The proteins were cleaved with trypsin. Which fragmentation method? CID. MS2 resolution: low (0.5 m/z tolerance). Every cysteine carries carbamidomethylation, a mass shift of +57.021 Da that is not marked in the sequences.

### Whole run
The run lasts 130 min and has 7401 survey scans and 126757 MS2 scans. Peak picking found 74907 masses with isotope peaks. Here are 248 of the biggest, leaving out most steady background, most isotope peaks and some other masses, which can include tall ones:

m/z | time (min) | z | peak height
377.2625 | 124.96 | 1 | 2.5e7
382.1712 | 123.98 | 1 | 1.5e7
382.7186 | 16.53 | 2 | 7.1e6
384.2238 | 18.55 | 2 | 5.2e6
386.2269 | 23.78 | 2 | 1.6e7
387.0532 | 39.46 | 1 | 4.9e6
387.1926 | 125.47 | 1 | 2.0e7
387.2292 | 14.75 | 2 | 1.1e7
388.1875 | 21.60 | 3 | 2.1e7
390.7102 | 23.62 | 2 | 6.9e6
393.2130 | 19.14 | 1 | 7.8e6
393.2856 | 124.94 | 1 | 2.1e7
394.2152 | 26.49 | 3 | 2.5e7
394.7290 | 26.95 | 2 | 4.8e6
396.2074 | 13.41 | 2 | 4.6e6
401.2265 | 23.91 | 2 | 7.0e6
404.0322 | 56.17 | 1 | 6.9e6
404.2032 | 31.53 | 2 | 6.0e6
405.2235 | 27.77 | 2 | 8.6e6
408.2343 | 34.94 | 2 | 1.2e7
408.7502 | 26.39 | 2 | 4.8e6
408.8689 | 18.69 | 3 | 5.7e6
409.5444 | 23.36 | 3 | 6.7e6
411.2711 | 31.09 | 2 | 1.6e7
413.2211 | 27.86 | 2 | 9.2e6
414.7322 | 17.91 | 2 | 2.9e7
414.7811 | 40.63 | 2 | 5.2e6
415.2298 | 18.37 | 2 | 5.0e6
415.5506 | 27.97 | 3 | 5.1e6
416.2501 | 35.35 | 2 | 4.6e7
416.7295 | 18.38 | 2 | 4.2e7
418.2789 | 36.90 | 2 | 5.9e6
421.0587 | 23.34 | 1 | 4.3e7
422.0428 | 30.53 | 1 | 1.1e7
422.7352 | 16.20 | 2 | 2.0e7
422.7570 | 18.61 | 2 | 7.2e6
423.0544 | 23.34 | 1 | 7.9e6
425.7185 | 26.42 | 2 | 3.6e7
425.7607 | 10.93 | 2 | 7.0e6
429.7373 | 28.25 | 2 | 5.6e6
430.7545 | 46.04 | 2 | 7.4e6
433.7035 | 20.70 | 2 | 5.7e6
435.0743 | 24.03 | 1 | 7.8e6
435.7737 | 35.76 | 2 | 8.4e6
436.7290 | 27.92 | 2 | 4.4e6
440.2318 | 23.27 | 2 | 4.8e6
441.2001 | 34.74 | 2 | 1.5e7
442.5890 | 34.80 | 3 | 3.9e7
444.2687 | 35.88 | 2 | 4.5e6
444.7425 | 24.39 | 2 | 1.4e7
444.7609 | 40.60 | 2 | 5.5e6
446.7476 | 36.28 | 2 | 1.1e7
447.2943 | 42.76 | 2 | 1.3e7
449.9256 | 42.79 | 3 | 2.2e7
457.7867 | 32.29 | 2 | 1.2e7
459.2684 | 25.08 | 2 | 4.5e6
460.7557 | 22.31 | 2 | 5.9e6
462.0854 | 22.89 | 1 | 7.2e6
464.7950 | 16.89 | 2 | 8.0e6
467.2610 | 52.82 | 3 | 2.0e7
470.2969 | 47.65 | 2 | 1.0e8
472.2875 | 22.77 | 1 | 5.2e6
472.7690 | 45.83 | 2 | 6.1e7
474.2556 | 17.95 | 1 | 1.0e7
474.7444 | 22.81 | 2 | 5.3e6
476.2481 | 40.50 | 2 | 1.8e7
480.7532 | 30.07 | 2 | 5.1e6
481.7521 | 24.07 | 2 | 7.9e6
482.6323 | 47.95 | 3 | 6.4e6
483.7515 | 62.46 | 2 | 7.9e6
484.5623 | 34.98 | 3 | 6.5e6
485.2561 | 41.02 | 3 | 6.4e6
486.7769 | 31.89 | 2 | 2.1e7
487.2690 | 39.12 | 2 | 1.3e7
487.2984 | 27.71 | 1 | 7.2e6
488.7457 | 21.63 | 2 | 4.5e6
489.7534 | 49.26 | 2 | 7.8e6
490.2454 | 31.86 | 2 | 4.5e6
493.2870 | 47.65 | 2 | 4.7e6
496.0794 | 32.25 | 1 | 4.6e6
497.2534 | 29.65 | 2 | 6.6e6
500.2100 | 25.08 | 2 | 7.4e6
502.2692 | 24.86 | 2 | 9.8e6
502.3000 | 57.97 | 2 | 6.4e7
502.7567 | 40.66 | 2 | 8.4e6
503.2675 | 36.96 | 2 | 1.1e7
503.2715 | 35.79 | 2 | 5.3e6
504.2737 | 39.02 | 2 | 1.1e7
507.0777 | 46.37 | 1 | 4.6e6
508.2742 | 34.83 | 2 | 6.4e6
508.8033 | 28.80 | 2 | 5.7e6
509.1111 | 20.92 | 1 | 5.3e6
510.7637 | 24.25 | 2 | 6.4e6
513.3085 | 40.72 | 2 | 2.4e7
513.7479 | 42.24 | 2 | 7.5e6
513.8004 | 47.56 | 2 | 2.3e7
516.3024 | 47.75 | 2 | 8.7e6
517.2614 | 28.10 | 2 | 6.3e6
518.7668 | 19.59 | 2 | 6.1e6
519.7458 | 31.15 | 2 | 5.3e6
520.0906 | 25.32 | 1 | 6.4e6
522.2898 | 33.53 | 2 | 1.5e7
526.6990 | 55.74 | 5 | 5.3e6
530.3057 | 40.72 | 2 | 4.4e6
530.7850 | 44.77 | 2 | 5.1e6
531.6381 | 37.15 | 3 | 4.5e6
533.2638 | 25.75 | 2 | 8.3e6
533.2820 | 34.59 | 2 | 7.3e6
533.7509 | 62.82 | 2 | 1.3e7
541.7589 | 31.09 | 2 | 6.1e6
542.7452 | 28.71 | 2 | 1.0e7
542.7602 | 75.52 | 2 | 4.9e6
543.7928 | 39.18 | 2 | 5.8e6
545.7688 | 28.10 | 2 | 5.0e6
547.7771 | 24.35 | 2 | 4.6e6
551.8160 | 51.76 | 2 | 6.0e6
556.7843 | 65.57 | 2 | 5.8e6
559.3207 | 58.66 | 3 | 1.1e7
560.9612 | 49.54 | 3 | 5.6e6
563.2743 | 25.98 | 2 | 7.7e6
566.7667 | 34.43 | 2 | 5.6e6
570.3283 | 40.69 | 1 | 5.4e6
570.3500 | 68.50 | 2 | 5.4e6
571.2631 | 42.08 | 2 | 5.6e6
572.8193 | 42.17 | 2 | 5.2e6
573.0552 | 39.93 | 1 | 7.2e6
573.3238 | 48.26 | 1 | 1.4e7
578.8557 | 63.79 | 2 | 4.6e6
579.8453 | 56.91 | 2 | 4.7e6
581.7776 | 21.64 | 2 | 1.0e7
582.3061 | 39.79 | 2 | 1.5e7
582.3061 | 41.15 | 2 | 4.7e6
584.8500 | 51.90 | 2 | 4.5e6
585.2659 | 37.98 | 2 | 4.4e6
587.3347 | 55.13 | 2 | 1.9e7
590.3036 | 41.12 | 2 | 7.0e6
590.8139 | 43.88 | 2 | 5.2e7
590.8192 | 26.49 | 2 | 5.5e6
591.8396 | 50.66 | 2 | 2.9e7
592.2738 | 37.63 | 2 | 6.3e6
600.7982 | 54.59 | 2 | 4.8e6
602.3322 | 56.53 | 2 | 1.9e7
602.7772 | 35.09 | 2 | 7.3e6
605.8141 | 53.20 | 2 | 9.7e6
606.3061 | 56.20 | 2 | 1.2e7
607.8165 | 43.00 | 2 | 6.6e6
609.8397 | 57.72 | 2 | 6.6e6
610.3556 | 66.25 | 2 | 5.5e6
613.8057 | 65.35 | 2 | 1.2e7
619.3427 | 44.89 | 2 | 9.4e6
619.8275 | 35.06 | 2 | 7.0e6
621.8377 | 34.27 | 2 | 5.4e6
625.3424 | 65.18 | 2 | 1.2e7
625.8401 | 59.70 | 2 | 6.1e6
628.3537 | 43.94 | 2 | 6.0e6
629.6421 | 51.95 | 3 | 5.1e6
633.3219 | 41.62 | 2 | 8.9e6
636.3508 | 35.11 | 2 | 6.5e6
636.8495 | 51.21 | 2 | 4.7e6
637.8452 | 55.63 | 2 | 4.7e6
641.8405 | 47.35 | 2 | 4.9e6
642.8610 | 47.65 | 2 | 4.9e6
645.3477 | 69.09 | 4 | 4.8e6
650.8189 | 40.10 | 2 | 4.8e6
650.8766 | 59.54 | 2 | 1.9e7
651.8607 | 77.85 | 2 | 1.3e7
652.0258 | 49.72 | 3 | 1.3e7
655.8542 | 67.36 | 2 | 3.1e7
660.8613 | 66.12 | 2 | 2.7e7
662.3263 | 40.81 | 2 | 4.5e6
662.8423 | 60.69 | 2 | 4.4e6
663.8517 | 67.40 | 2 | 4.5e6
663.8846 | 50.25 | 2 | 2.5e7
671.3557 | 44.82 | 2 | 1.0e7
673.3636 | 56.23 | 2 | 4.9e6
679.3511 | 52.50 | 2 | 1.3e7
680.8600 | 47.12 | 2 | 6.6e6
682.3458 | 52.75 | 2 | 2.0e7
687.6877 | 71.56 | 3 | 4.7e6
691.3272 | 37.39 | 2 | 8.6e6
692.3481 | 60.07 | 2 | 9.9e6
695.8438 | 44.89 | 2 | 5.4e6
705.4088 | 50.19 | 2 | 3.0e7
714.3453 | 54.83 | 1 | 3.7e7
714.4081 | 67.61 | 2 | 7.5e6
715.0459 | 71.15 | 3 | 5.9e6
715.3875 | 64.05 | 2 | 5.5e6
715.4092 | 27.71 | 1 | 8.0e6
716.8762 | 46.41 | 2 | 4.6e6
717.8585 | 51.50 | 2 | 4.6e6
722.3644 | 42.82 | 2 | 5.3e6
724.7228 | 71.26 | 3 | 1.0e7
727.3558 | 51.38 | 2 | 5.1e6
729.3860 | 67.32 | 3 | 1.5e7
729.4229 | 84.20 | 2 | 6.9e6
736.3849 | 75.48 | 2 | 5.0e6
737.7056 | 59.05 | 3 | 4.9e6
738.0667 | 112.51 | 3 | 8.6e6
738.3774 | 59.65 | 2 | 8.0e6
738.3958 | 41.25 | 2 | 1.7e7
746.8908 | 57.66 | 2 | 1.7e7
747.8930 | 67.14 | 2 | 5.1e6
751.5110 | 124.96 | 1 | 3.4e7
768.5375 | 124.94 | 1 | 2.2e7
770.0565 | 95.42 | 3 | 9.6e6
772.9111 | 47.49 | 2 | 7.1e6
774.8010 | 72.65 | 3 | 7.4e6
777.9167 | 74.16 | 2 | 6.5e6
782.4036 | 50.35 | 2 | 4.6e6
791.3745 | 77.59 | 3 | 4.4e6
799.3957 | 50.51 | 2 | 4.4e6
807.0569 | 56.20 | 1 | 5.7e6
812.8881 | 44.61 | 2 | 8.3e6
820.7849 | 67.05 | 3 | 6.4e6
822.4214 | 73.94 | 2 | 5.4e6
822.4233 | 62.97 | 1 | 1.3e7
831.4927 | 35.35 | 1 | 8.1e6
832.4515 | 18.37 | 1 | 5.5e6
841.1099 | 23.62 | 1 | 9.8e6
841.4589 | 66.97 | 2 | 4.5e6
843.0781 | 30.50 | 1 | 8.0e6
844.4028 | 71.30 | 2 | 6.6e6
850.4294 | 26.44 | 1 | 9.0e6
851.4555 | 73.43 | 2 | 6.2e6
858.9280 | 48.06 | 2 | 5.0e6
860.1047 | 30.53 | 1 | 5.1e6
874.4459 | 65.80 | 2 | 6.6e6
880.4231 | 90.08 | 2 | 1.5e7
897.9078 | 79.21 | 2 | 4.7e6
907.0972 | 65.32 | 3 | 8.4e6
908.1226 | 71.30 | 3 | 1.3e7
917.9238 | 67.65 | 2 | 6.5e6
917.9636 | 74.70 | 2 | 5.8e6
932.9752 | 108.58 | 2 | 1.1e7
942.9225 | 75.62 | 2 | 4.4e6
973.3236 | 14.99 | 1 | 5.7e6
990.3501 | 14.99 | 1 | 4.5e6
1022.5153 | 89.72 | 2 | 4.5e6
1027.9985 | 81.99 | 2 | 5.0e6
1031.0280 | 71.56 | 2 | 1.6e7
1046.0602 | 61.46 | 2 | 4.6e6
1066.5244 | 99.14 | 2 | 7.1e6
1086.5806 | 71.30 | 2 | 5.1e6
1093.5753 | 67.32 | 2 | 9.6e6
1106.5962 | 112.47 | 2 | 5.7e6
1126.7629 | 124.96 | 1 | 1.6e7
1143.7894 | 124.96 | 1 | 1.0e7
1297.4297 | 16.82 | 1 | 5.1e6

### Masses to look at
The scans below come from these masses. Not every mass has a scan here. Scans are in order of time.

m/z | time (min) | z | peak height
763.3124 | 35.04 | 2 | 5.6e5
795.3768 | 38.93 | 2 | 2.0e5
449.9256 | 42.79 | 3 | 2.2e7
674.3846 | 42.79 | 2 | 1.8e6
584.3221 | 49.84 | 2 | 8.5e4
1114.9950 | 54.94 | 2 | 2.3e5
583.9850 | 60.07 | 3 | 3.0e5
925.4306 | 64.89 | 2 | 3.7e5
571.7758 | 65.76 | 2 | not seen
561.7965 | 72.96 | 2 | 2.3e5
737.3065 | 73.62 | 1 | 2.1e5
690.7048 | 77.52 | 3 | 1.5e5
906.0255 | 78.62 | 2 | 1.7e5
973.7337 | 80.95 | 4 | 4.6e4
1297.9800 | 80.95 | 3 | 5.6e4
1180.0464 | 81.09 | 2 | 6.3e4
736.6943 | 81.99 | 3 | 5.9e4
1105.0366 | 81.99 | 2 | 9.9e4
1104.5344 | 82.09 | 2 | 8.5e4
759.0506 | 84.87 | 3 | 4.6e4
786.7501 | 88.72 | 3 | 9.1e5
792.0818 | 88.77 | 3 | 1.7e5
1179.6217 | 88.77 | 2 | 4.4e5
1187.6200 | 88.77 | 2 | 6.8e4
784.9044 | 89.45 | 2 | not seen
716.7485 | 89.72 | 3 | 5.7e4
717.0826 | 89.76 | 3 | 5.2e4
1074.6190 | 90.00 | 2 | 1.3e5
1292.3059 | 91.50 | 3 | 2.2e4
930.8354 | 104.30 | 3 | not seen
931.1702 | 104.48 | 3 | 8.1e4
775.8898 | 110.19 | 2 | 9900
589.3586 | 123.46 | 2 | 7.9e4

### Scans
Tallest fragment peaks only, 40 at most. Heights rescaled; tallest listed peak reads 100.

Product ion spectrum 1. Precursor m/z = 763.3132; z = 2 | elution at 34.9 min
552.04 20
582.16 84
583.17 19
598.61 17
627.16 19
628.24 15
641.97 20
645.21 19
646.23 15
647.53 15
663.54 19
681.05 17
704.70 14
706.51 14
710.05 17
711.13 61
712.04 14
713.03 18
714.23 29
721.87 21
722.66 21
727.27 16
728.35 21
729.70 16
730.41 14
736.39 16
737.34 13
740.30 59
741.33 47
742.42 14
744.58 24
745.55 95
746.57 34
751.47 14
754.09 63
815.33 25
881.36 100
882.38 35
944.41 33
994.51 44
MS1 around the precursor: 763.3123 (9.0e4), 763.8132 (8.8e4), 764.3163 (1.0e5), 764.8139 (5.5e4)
ID: GGCQELLGECCSR
Certainty: fairly confident
Runners-up: nothing close
What each peak is: 582.16 is y4; 711.13 is y5; 881.36 is y7; 994.51 is y8; 645.21 is b6; 815.33 is b8; 944.41 is b9; 627.16 is b6-H2O; 740.30 is b7-H2O; 754.09 is precursor-H2O(2+); 583.17 is y4+i; 712.04 is y5+i; 882.38 is y7+i

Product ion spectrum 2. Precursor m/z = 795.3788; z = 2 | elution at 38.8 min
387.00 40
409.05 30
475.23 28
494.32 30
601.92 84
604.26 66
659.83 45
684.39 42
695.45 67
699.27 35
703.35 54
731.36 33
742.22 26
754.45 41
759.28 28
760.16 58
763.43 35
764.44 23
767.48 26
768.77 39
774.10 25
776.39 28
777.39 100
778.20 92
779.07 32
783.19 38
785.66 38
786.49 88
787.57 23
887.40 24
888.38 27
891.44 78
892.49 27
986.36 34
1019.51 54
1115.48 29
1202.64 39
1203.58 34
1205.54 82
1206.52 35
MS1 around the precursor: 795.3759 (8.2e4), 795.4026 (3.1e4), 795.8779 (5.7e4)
ID: AEALGEQGMVEEAQK
Certainty: confident
Runners-up: nothing close
What each peak is: 475.23 is y4; 604.26 is y5; 703.35 is y6; 891.44 is y8; 1019.51 is y9; 1205.54 is y11; 659.83 is y12(2+); 695.45 is y13(2+); 699.27 is b7; 887.40 is b9; 986.36 is b10; 1115.48 is b11; 786.49 is precursor-H2O(2+); 892.49 is y8+i; 1206.52 is y11+i

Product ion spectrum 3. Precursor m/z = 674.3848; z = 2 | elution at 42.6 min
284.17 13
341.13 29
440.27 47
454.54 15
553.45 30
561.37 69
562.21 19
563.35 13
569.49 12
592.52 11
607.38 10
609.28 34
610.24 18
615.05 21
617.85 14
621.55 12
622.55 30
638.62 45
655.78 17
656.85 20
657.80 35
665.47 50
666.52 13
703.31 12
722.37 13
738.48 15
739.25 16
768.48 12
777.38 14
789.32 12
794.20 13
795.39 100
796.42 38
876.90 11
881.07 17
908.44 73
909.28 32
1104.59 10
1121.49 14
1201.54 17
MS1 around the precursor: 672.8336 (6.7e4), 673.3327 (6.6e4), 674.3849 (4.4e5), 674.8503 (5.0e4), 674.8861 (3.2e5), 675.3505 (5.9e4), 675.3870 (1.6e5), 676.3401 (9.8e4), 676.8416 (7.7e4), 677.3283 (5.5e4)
ID: IINVIGEPIDHK
Certainty: confident
Runners-up: nothing close
What each peak is: 284.17 is y2; 609.28 is y5; 738.48 is y6; 795.39 is y7; 908.44 is y8; 1121.49 is y10; 561.37 is y10(2+); 617.85 is y11(2+); 341.13 is b3; 440.27 is b4; 553.45 is b5; 739.25 is b7; 1201.54 is b11; 777.38 is y7-H2O; 1104.59 is y10-NH3; 722.37 is b7-NH3; 665.47 is precursor-H2O(2+); 796.42 is y7+i; 909.28 is y8+i

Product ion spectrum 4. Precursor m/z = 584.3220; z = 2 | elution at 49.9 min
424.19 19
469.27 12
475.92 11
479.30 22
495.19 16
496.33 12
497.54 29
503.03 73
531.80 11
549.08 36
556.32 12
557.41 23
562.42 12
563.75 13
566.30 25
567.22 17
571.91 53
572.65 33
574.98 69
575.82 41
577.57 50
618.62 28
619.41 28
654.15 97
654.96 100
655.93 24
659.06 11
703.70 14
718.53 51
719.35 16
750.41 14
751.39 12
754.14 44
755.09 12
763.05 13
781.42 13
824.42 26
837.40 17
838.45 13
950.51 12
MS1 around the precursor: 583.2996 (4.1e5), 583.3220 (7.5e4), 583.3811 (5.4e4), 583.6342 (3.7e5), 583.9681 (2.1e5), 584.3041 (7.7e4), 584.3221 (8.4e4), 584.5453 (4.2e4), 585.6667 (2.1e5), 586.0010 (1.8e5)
ID: TELPAVGIPDR
Certainty: leaning
Runners-up: nothing close
What each peak is: 557.41 is y5; 824.42 is y8; 469.27 is y9(2+); 781.42 is b8; 574.98 is precursor-H2O(2+)

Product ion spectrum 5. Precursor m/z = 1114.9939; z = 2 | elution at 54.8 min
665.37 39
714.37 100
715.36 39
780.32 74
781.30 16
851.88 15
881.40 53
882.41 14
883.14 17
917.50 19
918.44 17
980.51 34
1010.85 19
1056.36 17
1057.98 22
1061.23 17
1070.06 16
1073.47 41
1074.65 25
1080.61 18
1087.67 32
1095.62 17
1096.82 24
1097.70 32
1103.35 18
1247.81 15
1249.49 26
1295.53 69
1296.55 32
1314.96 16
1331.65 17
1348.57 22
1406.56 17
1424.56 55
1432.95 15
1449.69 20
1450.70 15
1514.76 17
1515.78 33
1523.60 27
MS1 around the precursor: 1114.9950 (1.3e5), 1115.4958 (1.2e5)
ID: IWENYVEGEEVTN(+0.98)GSASESK
Certainty: fairly confident
Runners-up: nothing close
What each peak is: 665.37 is y7; 780.32 is y8; 881.40 is y9; 980.51 is y10; 1295.53 is y13; 1424.56 is y14; 1523.60 is y15; 1249.49 is b10; 1348.57 is b11; 1449.69 is b12; 1406.56 is y14-H2O; 917.50 is b7-NH3; 1103.35 is b9-NH3; 1331.65 is b11-NH3; 781.30 is y8+i; 882.41 is y9+i; 1296.55 is y13+i; 1450.70 is b12+i

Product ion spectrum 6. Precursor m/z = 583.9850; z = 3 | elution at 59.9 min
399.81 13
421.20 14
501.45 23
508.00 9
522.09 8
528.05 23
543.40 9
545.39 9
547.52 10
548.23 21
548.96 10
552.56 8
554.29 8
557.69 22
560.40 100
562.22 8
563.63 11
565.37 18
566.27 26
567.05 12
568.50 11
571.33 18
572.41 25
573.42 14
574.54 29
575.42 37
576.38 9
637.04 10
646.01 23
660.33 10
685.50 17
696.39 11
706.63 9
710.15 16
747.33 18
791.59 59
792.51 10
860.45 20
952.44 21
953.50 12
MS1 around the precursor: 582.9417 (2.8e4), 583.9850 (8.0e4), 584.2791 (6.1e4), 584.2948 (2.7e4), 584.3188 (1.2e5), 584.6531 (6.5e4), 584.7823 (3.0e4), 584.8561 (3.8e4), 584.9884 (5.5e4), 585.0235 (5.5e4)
ID: APYQEFTDILVKPTK
Certainty: confident
Runners-up: nothing close
What each peak is: 572.41 is y5; 685.50 is y6; 399.81 is y7(2+); 508.00 is y9(2+); 646.01 is y11(2+); 710.15 is y12(2+); 791.59 is y13(2+); 560.40 is y14(3+); 952.44 is b8; 522.09 is y13-H2O(3+); 571.33 is b5-H2O; 953.50 is b8+i

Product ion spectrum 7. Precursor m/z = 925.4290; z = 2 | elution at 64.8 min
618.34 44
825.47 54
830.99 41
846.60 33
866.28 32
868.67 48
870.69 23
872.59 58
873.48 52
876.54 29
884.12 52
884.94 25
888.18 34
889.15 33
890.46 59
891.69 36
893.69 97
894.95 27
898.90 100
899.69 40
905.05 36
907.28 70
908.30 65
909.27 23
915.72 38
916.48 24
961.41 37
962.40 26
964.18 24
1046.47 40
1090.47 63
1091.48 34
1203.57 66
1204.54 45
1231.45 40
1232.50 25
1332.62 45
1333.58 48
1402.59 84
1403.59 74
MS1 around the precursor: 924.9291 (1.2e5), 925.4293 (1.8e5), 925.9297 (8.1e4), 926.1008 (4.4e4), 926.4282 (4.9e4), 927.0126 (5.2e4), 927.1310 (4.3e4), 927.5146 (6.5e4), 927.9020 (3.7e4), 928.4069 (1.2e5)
ID: GMSQLELEDEVQDDLK at M+1
Certainty: fairly confident
Runners-up: nothing close
What each peak is: 618.34 is y5; 961.41 is y8; 1090.47 is y9; 1203.57 is y10; 1332.62 is y11; 830.99 is y14(2+); 1231.45 is b11; 915.72 is precursor-H2O(2+); 962.40 is y8+i; 1091.48 is y9+i; 1204.54 is y10+i; 1232.50 is b11+i

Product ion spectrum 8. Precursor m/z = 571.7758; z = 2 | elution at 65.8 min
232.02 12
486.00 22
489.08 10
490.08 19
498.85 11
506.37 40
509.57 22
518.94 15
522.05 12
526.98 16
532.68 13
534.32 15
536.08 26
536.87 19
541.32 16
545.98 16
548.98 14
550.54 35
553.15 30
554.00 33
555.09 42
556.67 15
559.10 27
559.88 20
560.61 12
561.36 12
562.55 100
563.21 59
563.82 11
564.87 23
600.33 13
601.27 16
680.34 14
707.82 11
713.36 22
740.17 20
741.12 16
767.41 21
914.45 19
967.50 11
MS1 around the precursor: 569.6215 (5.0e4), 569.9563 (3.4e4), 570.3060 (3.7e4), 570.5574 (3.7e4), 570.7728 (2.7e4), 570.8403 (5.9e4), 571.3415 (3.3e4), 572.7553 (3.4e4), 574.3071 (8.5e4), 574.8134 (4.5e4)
ID: MPFSWVYGR
Certainty: confident
Runners-up: nothing close
What each peak is: 232.02 is y2; 680.34 is y5; 767.41 is y6; 914.45 is y7; 506.37 is y8(2+); 562.55 is precursor-H2O(2+)

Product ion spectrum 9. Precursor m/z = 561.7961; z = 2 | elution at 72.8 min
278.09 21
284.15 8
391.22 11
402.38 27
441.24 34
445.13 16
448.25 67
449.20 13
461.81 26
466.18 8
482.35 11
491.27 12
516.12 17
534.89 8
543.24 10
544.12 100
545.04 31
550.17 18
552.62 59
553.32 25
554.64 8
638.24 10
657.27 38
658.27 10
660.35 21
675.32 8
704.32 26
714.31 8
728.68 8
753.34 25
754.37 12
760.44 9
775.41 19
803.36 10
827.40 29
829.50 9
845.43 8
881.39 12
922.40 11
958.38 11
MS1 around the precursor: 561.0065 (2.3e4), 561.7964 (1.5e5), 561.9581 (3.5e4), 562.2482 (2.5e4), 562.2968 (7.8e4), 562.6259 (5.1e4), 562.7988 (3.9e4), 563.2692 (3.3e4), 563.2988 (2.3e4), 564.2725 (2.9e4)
ID: EAFDVLGLMK
Certainty: confident
Runners-up: nothing close
What each peak is: 278.09 is y2; 391.22 is y3; 448.25 is y4; 660.35 is y6; 775.41 is y7; 922.40 is y8; 461.81 is y8(2+); 675.32 is b6; 845.43 is b8; 445.13 is b4-H2O; 544.12 is b5-H2O; 657.27 is b6-H2O; 714.31 is b7-H2O; 827.40 is b8-H2O; 958.38 is b9-H2O; 704.32 is a7; 552.62 is precursor-H2O(2+); 449.20 is y4+i; 545.04 is b5-H2O+i; 658.27 is b6-H2O+i

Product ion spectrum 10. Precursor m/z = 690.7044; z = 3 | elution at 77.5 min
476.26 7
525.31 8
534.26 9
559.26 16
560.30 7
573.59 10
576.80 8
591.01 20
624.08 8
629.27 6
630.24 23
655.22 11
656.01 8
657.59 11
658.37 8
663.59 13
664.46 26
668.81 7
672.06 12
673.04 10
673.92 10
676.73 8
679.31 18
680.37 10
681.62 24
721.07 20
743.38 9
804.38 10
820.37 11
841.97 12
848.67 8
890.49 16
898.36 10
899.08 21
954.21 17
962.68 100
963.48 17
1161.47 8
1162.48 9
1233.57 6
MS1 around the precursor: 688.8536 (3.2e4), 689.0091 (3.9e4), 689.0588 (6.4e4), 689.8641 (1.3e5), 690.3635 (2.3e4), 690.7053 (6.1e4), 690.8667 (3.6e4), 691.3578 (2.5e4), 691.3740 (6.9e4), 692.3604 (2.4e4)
ID: IAPHVMMTWLFLNQIQK
Certainty: fairly confident
Runners-up: IAPHVMMTWIFLNQIQK [doubtful]
The I/L forms fit the peaks equally well.
What each peak is (top candidate): 630.24 is y5; 743.38 is y6; 890.49 is y7; 629.27 is y15(3+); 534.26 is b9(2+); 591.01 is b10(2+); 664.46 is b11(2+); 721.07 is b12(2+); 841.97 is b14(2+); 898.36 is b15(2+); 962.68 is b16(2+); 525.31 is b9-H2O(2+)

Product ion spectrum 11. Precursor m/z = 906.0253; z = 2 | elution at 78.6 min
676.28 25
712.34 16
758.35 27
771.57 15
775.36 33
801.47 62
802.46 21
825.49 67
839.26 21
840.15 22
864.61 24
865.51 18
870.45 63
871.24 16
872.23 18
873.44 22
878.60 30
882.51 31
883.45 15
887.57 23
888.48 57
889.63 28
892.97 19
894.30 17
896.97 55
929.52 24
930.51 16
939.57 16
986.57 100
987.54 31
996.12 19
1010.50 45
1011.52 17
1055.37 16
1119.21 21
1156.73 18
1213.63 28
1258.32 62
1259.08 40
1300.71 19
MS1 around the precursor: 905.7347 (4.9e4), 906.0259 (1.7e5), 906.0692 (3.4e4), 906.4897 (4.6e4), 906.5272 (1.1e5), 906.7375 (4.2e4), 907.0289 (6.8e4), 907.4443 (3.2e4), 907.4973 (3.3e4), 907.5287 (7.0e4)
ID: VAVLGASGGIGQPLSLLMK
Certainty: fairly confident
Runners-up: nothing close
What each peak is: 801.47 is y7; 929.52 is y8; 986.57 is y9; 1156.73 is y11; 1213.63 is y12; 1300.71 is y13; 771.57 is y16(2+); 712.34 is b9; 825.49 is b10; 882.51 is b11; 1010.50 is b12; 896.97 is precursor-H2O(2+); 802.46 is y7+i; 883.45 is b11+i; 930.51 is y8+i; 987.54 is y9+i; 1011.52 is b12+i

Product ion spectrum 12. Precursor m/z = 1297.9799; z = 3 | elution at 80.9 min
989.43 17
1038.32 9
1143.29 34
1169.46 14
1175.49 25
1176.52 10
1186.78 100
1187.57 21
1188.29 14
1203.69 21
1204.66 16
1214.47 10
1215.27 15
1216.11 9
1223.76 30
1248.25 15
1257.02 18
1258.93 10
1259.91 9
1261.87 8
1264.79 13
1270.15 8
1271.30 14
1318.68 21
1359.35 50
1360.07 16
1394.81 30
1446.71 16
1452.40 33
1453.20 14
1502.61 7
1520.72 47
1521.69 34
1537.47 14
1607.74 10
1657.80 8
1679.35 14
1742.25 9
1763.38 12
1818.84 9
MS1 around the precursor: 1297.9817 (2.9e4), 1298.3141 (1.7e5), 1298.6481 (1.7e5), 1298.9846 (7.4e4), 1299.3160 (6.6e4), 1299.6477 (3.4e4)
ID: QAPAPAPSVAVDAPTFSPNPESSNIQDPEVDALAVYVK
Certainty: fairly confident
Runners-up: nothing close
What each peak is: 1203.69 is y11; 1318.68 is y12; 1446.71 is y13; 1143.29 is y21(2+); 1186.78 is y22(2+); 1359.35 is y25(2+); 1394.81 is y26(2+); 1452.40 is y27(2+); 1537.47 is y29(2+); 989.43 is b11; 1175.49 is b13; 1520.72 is b16; 1607.74 is b17; 1818.84 is b19; 1223.76 is b25(2+); 1742.25 is b35(2+); 1502.61 is b16-H2O; 1176.52 is b13+i; 1204.66 is y11+i; 1521.69 is b16+i

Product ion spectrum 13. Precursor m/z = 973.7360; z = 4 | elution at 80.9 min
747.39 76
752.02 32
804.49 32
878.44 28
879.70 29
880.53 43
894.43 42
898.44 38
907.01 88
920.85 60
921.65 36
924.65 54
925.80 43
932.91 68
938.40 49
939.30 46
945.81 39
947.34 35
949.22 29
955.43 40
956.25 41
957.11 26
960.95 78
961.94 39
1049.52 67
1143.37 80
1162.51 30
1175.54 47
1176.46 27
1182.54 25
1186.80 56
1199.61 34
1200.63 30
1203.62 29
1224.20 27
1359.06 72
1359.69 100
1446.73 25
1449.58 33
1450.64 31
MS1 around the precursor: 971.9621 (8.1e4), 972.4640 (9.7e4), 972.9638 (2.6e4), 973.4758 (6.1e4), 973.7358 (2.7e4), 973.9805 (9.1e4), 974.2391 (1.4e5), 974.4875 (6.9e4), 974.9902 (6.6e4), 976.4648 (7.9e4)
Same neutral mass as scan 12, at another charge and at about the same time. Recurring here: scan 12's b13, y11, y13, y21(2+), y22(2+) and y25(2+).
ID: QAPAPAPSVAVDAPTFSPNPESSNIQDPEVDALAVYVK
Certainty: tentative
Runners-up: nothing close
What each peak is: 878.44 is y8; 1203.62 is y11; 1446.73 is y13; 924.65 is y17(2+); 1143.37 is y21(2+); 1186.80 is y22(2+); 1359.06 is y25(2+); 1175.54 is b13; 1176.46 is b13+i

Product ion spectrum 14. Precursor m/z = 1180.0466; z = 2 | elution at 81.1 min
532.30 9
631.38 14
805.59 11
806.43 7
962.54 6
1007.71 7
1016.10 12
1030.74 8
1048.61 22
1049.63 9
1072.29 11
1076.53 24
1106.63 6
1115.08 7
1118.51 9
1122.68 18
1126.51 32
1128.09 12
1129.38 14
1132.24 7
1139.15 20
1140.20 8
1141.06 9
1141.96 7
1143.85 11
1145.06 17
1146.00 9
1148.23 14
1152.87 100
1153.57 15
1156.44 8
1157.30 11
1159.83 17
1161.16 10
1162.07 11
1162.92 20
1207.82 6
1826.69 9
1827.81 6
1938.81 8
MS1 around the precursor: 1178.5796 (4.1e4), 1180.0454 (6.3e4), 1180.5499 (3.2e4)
ID: GSADDFTTGGNMGVSGVSWPIFR at M+1
Certainty: tentative
Runners-up: nothing close
What each peak is: 532.30 is y4; 805.59 is y6; 1048.61 is y9; 1072.29 is y20(2+); 1826.69 is b19; 1030.74 is y9-H2O; 1126.51 is a12; 806.43 is y6+i; 1049.63 is y9+i; 1827.81 is b19+i

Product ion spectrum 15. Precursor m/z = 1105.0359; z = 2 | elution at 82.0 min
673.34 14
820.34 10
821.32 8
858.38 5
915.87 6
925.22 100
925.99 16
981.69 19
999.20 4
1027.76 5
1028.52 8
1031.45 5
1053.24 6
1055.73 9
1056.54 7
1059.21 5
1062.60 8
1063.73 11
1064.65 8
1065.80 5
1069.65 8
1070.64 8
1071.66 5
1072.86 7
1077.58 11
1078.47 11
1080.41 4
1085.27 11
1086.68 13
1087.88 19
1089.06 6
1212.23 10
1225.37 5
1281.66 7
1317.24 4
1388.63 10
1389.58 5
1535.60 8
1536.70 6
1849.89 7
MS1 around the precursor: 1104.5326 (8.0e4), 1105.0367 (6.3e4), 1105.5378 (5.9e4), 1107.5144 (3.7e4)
ID: FVIPGDSSDLDLEFPQCLR at M+1
Certainty: fairly confident
Runners-up: nothing close
What each peak is: 673.34 is y5; 820.34 is y6; 1062.60 is y8; 925.22 is y16(2+); 981.69 is y17(2+); 1031.45 is b10; 1388.63 is b13; 1535.60 is b14; 915.87 is y16-H2O(2+); 1389.58 is b13+i; 1536.70 is b14+i

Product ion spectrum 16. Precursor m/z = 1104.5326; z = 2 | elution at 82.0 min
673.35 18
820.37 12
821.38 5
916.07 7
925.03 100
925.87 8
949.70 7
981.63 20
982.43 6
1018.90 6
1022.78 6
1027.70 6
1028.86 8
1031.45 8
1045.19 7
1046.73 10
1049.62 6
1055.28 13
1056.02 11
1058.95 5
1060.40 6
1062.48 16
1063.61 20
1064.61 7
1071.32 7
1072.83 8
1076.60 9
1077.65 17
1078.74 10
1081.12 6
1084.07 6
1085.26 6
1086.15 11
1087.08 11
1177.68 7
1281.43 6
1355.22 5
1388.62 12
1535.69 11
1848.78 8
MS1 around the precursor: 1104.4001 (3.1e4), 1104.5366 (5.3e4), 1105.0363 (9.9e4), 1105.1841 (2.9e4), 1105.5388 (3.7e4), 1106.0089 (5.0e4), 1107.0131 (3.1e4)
ID: FVIPGDSSDLDLEFPQCLR
Certainty: fairly confident
Runners-up: nothing close
What each peak is: 673.35 is y5; 820.37 is y6; 1062.48 is y8; 1177.68 is y9; 1848.78 is y16; 925.03 is y16(2+); 981.63 is y17(2+); 1031.45 is b10; 1388.62 is b13; 1535.69 is b14; 916.07 is y16-H2O(2+); 821.38 is y6+i

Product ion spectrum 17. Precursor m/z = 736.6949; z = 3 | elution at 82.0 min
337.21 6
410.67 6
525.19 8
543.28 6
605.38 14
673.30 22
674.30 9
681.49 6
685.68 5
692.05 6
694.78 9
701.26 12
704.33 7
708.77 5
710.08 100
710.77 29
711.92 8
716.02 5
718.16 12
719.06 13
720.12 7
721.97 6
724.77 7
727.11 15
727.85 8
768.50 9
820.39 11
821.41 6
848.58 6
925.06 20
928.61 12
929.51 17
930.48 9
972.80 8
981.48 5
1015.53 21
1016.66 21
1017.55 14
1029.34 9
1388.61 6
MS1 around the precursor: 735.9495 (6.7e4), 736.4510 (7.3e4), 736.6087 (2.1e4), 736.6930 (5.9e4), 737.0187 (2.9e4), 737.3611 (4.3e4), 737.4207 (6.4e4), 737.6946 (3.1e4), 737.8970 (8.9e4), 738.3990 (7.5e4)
Same neutral mass as scan 16, in a different charge state and at about the same time. Recurring here: scan 16's b13, y5, y6, y16(2+) and y17(2+).
ID: FVIPGDSSDLDLEFPQCLR
Certainty: fairly confident
Runners-up: nothing close
What each peak is: 673.30 is y5; 337.21 is y5(2+); 820.39 is y6; 410.67 is y6(2+); 925.06 is y16(2+); 981.48 is y17(2+); 1388.61 is b13; 768.50 is b14(2+); 685.68 is b13-H2O(2+); 674.30 is y5+i; 821.41 is y6+i

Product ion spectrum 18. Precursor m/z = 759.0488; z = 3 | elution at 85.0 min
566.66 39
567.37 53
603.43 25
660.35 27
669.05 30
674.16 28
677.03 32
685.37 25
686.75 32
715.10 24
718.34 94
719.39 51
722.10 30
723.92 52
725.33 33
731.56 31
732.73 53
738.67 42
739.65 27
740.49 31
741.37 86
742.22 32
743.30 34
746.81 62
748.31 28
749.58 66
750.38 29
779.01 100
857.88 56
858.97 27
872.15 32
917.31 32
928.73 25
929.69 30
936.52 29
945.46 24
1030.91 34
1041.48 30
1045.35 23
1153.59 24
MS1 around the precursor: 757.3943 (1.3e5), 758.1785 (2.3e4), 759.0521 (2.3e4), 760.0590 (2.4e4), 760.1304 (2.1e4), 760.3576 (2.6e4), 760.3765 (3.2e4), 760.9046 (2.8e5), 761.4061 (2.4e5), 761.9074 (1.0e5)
ID: SVAALNCVILGCANIWDLER at M+1
Certainty: doubtful
Runners-up: SVAALNCVILGCANIWDIER at M+1 [doubtful]
The I/L forms fit the peaks equally well.
What each peak is (top candidate): 718.34 is y5; 945.46 is y7; 674.16 is y11(2+); 917.31 is y15(2+); 1041.48 is b10; 779.01 is b15(2+); 872.15 is b16(2+); 929.69 is b17(2+); 719.39 is y5+i

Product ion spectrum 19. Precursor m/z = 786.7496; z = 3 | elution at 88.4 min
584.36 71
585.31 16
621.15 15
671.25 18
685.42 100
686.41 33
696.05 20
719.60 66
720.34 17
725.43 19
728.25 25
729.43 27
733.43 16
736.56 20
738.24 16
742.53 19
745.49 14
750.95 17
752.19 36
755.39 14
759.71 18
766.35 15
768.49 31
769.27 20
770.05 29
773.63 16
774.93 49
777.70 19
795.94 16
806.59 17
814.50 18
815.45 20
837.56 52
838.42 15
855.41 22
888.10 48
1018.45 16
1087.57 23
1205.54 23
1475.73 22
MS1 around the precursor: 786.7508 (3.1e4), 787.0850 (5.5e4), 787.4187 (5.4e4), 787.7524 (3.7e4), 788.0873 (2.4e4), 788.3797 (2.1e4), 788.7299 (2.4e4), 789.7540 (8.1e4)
ID: AIPSIMEIYNLDDVVTPAQLR
Certainty: fairly confident
Runners-up: nothing close
What each peak is: 584.36 is y5; 685.42 is y6; 671.25 is y12(2+); 752.19 is y13(2+); 1087.57 is y19(2+); 742.53 is b7; 855.41 is b8; 1018.45 is b9; 1475.73 is b13; 738.24 is b13(2+); 837.56 is b15(2+); 888.10 is b16(2+); 729.43 is b13-H2O(2+); 585.31 is y5+i; 686.41 is y6+i

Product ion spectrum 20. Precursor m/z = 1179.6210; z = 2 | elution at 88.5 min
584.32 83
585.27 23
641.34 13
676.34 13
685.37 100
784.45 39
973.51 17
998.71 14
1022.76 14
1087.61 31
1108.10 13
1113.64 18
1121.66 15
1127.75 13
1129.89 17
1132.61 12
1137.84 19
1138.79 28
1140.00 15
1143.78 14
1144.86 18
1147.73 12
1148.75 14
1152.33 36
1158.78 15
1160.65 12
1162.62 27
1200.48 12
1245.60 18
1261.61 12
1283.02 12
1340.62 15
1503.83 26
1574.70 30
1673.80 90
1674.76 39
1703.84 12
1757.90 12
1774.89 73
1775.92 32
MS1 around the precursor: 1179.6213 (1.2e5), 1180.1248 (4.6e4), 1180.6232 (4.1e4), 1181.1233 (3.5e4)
Same neutral mass as scan 19, at another charge and at about the same time. Shared peaks include that scan's y5, y6 and y19(2+).
ID: AIPSIMEIYNLDDVVTPAQLR
Certainty: confident
Runners-up: nothing close
What each peak is: 584.32 is y5; 685.37 is y6; 784.45 is y7; 998.71 is y9; 1113.64 is y10; 1340.62 is y12; 1503.83 is y13; 1087.61 is y19(2+); 1132.61 is b10; 1245.60 is b11; 1574.70 is b14; 1673.80 is b15; 1774.89 is b16; 1757.90 is b16-NH3; 1674.76 is b15+i; 1775.92 is b16+i

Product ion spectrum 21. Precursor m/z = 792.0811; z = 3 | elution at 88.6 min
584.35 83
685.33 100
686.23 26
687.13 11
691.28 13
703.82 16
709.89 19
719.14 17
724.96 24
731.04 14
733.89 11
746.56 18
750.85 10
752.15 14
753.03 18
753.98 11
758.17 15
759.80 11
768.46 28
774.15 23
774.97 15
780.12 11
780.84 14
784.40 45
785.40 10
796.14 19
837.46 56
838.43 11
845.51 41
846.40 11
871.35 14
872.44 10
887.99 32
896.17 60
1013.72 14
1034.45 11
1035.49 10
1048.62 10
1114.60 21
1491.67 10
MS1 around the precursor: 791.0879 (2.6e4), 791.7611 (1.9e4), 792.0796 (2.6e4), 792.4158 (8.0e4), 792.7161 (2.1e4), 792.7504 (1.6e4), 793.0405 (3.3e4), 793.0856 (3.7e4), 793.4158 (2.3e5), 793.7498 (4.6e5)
Relative to scan 20, the neutral mass is about 15.99 Da heavier. Shared peaks include that scan's y5, y6 and y7.
ID: AIPSIM(+15.99)EIYNLDDVVTPAQLR
Certainty: fairly confident
Runners-up: nothing close
What each peak is: 584.35 is y5; 685.33 is y6; 784.40 is y7; 752.15 is y13(2+); 758.17 is b7; 871.35 is b8; 1034.45 is b9; 1491.67 is b13; 746.56 is b13(2+); 796.14 is b14(2+); 845.51 is b15(2+); 896.17 is b16(2+); 686.23 is y6+i; 785.40 is y7+i; 872.44 is b8+i

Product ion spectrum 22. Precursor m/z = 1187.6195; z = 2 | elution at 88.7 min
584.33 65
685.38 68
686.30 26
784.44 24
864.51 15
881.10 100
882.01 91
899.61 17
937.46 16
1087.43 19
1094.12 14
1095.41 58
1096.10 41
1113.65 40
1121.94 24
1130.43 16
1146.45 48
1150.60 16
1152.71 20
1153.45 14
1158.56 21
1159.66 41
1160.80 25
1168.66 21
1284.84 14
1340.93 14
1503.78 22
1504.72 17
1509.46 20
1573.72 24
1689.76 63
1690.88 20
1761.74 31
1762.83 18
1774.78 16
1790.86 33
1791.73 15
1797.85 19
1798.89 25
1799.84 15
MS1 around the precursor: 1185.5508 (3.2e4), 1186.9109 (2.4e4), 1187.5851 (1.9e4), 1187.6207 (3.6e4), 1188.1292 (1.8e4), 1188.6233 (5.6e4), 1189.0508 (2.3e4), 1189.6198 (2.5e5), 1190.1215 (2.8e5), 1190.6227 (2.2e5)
Same neutral mass as scan 21, in a different charge state and at about the same time. Shared peaks include that scan's y5, y6 and y7.
ID: AIPSIM(+15.99)EIYNLDDVVTPAQLR
Certainty: fairly confident
Runners-up: nothing close
What each peak is: 584.33 is y5; 685.38 is y6; 784.44 is y7; 1113.65 is y10; 1503.78 is y13; 1095.41 is y19(2+); 1689.76 is b15; 1790.86 is b16; 864.51 is y15-H2O(2+); 1130.43 is b10-H2O; 1573.72 is b14-NH3; 686.30 is y6+i; 1504.72 is y13+i; 1690.88 is b15+i; 1791.73 is b16+i

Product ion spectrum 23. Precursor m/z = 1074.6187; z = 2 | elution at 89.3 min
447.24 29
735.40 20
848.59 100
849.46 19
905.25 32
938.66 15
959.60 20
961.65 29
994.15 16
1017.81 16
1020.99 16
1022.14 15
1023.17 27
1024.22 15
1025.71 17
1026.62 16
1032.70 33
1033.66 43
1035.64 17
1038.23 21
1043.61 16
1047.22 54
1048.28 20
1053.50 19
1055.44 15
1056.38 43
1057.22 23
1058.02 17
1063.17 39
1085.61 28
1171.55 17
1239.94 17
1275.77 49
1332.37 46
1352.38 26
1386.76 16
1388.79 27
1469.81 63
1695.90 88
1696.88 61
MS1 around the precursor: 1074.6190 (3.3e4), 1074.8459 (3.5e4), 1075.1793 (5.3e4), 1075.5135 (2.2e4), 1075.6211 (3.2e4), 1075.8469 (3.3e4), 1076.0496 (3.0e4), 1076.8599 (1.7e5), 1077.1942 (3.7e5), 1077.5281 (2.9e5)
ID: IILLPEPWTPESGLVTAALK
Certainty: fairly confident
Runners-up: nothing close
What each peak is: 1085.61 is y11; 1469.81 is y14; 735.40 is y14(2+); 1695.90 is y16; 848.59 is y16(2+); 905.25 is y17(2+); 961.65 is y18(2+); 1035.64 is a9; 1696.88 is y16+i

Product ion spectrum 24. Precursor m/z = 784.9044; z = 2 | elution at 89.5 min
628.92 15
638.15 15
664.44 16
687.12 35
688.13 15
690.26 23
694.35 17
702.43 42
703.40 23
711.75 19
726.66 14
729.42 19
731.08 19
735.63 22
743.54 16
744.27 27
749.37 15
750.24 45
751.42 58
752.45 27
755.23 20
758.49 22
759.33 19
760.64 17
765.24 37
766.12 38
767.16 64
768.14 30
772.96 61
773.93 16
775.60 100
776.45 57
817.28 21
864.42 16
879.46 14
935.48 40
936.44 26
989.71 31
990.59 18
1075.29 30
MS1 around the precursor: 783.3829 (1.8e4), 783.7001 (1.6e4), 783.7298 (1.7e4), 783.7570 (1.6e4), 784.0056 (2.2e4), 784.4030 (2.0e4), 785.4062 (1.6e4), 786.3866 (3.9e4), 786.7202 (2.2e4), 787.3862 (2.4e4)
ID: QDEFIAILQEFSK at M+1
Certainty: tentative
Runners-up: nothing close
What each peak is: 638.15 is y5; 751.42 is y6; 864.42 is y7; 935.48 is y8; 817.28 is b7; 775.60 is precursor-H2O(2+); 752.45 is y6+i; 936.44 is y8+i

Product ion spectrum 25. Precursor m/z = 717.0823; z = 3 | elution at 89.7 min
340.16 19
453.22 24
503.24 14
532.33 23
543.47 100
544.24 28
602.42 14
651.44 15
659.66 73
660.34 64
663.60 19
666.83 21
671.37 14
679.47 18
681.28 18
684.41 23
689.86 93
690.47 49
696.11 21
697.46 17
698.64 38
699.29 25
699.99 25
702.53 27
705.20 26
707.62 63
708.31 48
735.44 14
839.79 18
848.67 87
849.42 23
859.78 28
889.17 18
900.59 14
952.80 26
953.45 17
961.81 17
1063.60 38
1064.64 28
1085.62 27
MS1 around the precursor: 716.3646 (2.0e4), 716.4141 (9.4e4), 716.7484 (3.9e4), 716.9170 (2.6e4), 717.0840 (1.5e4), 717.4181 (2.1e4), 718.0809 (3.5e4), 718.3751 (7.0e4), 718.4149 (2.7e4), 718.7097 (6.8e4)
ID: IILLPEPWTPESGLVTAALK at M+1
Certainty: fairly confident
Runners-up: nothing close
What each peak is: 503.24 is y5; 602.42 is y6; 1085.62 is y11; 543.47 is y11(2+); 735.44 is y14(2+); 848.67 is y16(2+); 961.81 is y18(2+); 340.16 is b3; 453.22 is b4; 679.47 is b6; 1063.60 is b9; 697.46 is y7-H2O; 708.31 is b13-H2O(2+); 900.59 is b17-H2O(2+); 651.44 is a6; 532.33 is b5-H2O or b9(2+); 1064.64 is b9+i

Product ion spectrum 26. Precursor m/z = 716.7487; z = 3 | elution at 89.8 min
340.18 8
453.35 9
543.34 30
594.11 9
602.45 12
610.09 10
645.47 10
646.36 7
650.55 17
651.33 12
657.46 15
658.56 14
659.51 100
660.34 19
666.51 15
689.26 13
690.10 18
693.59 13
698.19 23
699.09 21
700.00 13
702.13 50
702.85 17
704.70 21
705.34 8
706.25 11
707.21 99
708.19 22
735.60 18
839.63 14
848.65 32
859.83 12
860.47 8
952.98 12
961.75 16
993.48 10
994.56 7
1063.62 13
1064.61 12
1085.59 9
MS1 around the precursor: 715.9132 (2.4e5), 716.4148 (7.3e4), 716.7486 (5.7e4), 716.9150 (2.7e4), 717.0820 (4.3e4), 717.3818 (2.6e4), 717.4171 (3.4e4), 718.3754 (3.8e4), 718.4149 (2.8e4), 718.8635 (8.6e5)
The same neutral mass as scan 23, at another charge and at about the same time. The peaks in common include that scan's y11, y14(2+), y16(2+) and y18(2+).
ID: IILLPEPWTPESGLVTAALK
Certainty: fairly confident
Runners-up: nothing close
What each peak is: 602.45 is y6; 1085.59 is y11; 543.34 is y11(2+); 594.11 is y12(2+); 735.60 is y14(2+); 848.65 is y16(2+); 961.75 is y18(2+); 340.18 is b3; 453.35 is b4; 1063.62 is b9; 645.47 is b11(2+); 689.26 is b12(2+); 839.63 is y16-H2O(2+)

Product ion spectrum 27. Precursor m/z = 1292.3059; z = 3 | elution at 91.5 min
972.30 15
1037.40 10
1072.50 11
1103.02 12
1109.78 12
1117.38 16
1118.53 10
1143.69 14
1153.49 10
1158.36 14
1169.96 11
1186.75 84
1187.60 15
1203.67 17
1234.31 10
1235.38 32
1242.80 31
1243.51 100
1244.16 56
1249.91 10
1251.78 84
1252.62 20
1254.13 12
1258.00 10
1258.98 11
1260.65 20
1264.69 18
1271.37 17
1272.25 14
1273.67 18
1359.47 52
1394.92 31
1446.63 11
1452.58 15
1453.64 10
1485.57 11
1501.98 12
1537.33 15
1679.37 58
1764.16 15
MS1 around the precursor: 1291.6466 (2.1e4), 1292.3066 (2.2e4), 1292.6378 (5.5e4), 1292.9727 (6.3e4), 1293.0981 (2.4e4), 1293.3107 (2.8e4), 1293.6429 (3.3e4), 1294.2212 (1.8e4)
Compared with scan 12, this peptide measures about 17.02 Da lighter. Recurring here: that scan's y11, y13, y22(2+), y25(2+), y26(2+), y27(2+) and y29(2+). Shifted by that mass: scan 12's b11 to 972.30.
ID: (-17.03)-QAPAPAPSVAVDAPTFSPNPESSNIQDPEVDALAVYVK
Certainty: tentative
Runners-up: nothing close
What each peak is: 1203.67 is y11; 1446.63 is y13; 1037.40 is y19(2+); 1186.75 is y22(2+); 1359.47 is y25(2+); 1394.92 is y26(2+); 1452.58 is y27(2+); 1501.98 is y28(2+); 1537.33 is y29(2+); 972.30 is b11; 1485.57 is b16-H2O; 1158.36 is b13 or b24(2+)

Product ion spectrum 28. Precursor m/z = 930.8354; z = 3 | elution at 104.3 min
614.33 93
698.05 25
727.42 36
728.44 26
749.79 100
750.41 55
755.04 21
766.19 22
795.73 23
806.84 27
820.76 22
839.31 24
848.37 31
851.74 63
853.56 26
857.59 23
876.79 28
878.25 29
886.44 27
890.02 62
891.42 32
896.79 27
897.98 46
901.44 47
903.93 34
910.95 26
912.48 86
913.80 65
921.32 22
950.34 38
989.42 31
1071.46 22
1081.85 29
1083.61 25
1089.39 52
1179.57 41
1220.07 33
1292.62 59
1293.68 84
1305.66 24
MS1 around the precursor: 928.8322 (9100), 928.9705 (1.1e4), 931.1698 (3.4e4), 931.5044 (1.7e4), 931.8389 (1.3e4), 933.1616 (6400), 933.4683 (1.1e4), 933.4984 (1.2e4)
ID: AELGYNYGVVLIPEGLIDFIPEIQK
Certainty: fairly confident
Runners-up: nothing close
What each peak is: 614.33 is y5; 727.42 is y6; 989.42 is y8; 749.79 is y13(2+); 806.84 is y14(2+); 912.48 is y16(2+); 1179.57 is b11; 1292.62 is b12; 901.44 is b17(2+); 1089.39 is b20(2+)

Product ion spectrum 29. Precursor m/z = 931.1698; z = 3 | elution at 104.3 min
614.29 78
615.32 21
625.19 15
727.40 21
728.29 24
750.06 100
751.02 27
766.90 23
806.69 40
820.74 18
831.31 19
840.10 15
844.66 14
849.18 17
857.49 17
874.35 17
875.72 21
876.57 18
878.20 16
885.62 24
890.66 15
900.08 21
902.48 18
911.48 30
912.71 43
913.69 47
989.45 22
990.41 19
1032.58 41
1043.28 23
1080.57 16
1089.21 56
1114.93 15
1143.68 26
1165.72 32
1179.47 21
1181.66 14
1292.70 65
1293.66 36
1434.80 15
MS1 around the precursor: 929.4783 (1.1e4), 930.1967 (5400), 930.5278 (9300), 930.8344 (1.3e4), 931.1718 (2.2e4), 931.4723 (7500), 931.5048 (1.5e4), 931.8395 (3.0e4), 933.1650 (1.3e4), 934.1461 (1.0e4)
ID: AELGYNYGVVLIPEGLIDFIPEIQK at M+1
Certainty: fairly confident
Runners-up: nothing close
What each peak is: 614.29 is y5; 727.40 is y6; 874.35 is y7; 989.45 is y8; 750.06 is y13(2+); 806.69 is y14(2+); 912.71 is y16(2+); 1179.47 is b11; 1292.70 is b12; 1032.58 is b19(2+); 1089.21 is b20(2+); 857.49 is y7-NH3; 615.32 is y5+i; 1293.66 is b12+i

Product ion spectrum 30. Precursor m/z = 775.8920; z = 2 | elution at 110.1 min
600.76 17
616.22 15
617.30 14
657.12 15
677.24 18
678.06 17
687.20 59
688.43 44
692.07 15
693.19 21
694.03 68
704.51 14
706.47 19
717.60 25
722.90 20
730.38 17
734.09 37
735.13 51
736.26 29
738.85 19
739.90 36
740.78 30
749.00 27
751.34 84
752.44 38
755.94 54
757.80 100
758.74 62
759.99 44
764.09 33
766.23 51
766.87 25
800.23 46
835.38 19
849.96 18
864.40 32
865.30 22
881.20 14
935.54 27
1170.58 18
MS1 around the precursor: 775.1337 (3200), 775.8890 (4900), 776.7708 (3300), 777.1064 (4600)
ID: unassigned

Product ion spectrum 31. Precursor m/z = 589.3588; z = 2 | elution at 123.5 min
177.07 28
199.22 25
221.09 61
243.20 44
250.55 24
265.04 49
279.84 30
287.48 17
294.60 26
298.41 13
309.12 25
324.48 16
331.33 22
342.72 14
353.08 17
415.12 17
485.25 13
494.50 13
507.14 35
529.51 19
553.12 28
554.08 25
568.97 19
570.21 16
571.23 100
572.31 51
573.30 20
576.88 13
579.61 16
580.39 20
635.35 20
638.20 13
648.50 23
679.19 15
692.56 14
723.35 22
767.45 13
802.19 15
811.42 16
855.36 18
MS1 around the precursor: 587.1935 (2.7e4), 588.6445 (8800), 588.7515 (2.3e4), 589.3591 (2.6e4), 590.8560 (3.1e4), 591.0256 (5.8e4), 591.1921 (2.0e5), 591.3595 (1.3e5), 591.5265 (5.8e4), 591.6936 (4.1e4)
ID: unidentified

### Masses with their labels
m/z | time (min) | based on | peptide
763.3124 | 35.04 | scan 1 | GGCQELLGECCSR
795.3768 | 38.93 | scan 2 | AEALGEQGMVEEAQK
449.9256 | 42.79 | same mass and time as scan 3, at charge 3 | IINVIGEPIDHK
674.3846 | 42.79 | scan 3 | IINVIGEPIDHK
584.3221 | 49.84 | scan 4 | TELPAVGIPDR (uncertain)
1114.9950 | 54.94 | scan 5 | IWENYVEGEEVTN(+0.98)GSASESK
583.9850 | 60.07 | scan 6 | APYQEFTDILVKPTK
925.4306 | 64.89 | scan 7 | GMSQLELEDEVQDDLK at M+1
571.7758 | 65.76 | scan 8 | MPFSWVYGR
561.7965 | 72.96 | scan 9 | EAFDVLGLMK
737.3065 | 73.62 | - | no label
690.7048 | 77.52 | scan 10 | IAPHVMMTWLFLNQIQK
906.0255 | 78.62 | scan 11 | VAVLGASGGIGQPLSLLMK
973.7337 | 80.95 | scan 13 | QAPAPAPSVAVDAPTFSPNPESSNIQDPEVDALAVYVK (uncertain)
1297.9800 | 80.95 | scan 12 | QAPAPAPSVAVDAPTFSPNPESSNIQDPEVDALAVYVK
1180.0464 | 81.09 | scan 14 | GSADDFTTGGNMGVSGVSWPIFR at M+1 (uncertain)
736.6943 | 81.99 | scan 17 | FVIPGDSSDLDLEFPQCLR
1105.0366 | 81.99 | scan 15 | FVIPGDSSDLDLEFPQCLR at M+1
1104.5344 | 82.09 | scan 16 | FVIPGDSSDLDLEFPQCLR
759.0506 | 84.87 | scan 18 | SVAALNCVILGCANIWDLER at M+1 (only a guess)
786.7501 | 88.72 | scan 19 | AIPSIMEIYNLDDVVTPAQLR
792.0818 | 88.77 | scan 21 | AIPSIM(+15.99)EIYNLDDVVTPAQLR
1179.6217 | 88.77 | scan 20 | AIPSIMEIYNLDDVVTPAQLR
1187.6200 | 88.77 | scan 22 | AIPSIM(+15.99)EIYNLDDVVTPAQLR
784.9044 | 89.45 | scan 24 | QDEFIAILQEFSK at M+1 (uncertain)
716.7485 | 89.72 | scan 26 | IILLPEPWTPESGLVTAALK
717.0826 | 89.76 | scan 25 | IILLPEPWTPESGLVTAALK at M+1
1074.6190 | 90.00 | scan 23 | IILLPEPWTPESGLVTAALK
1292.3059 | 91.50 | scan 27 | (-17.03)-QAPAPAPSVAVDAPTFSPNPESSNIQDPEVDALAVYVK (uncertain)
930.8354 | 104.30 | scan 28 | AELGYNYGVVLIPEGLIDFIPEIQK
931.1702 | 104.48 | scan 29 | AELGYNYGVVLIPEGLIDFIPEIQK at M+1
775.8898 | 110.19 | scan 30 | no label
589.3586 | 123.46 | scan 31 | no label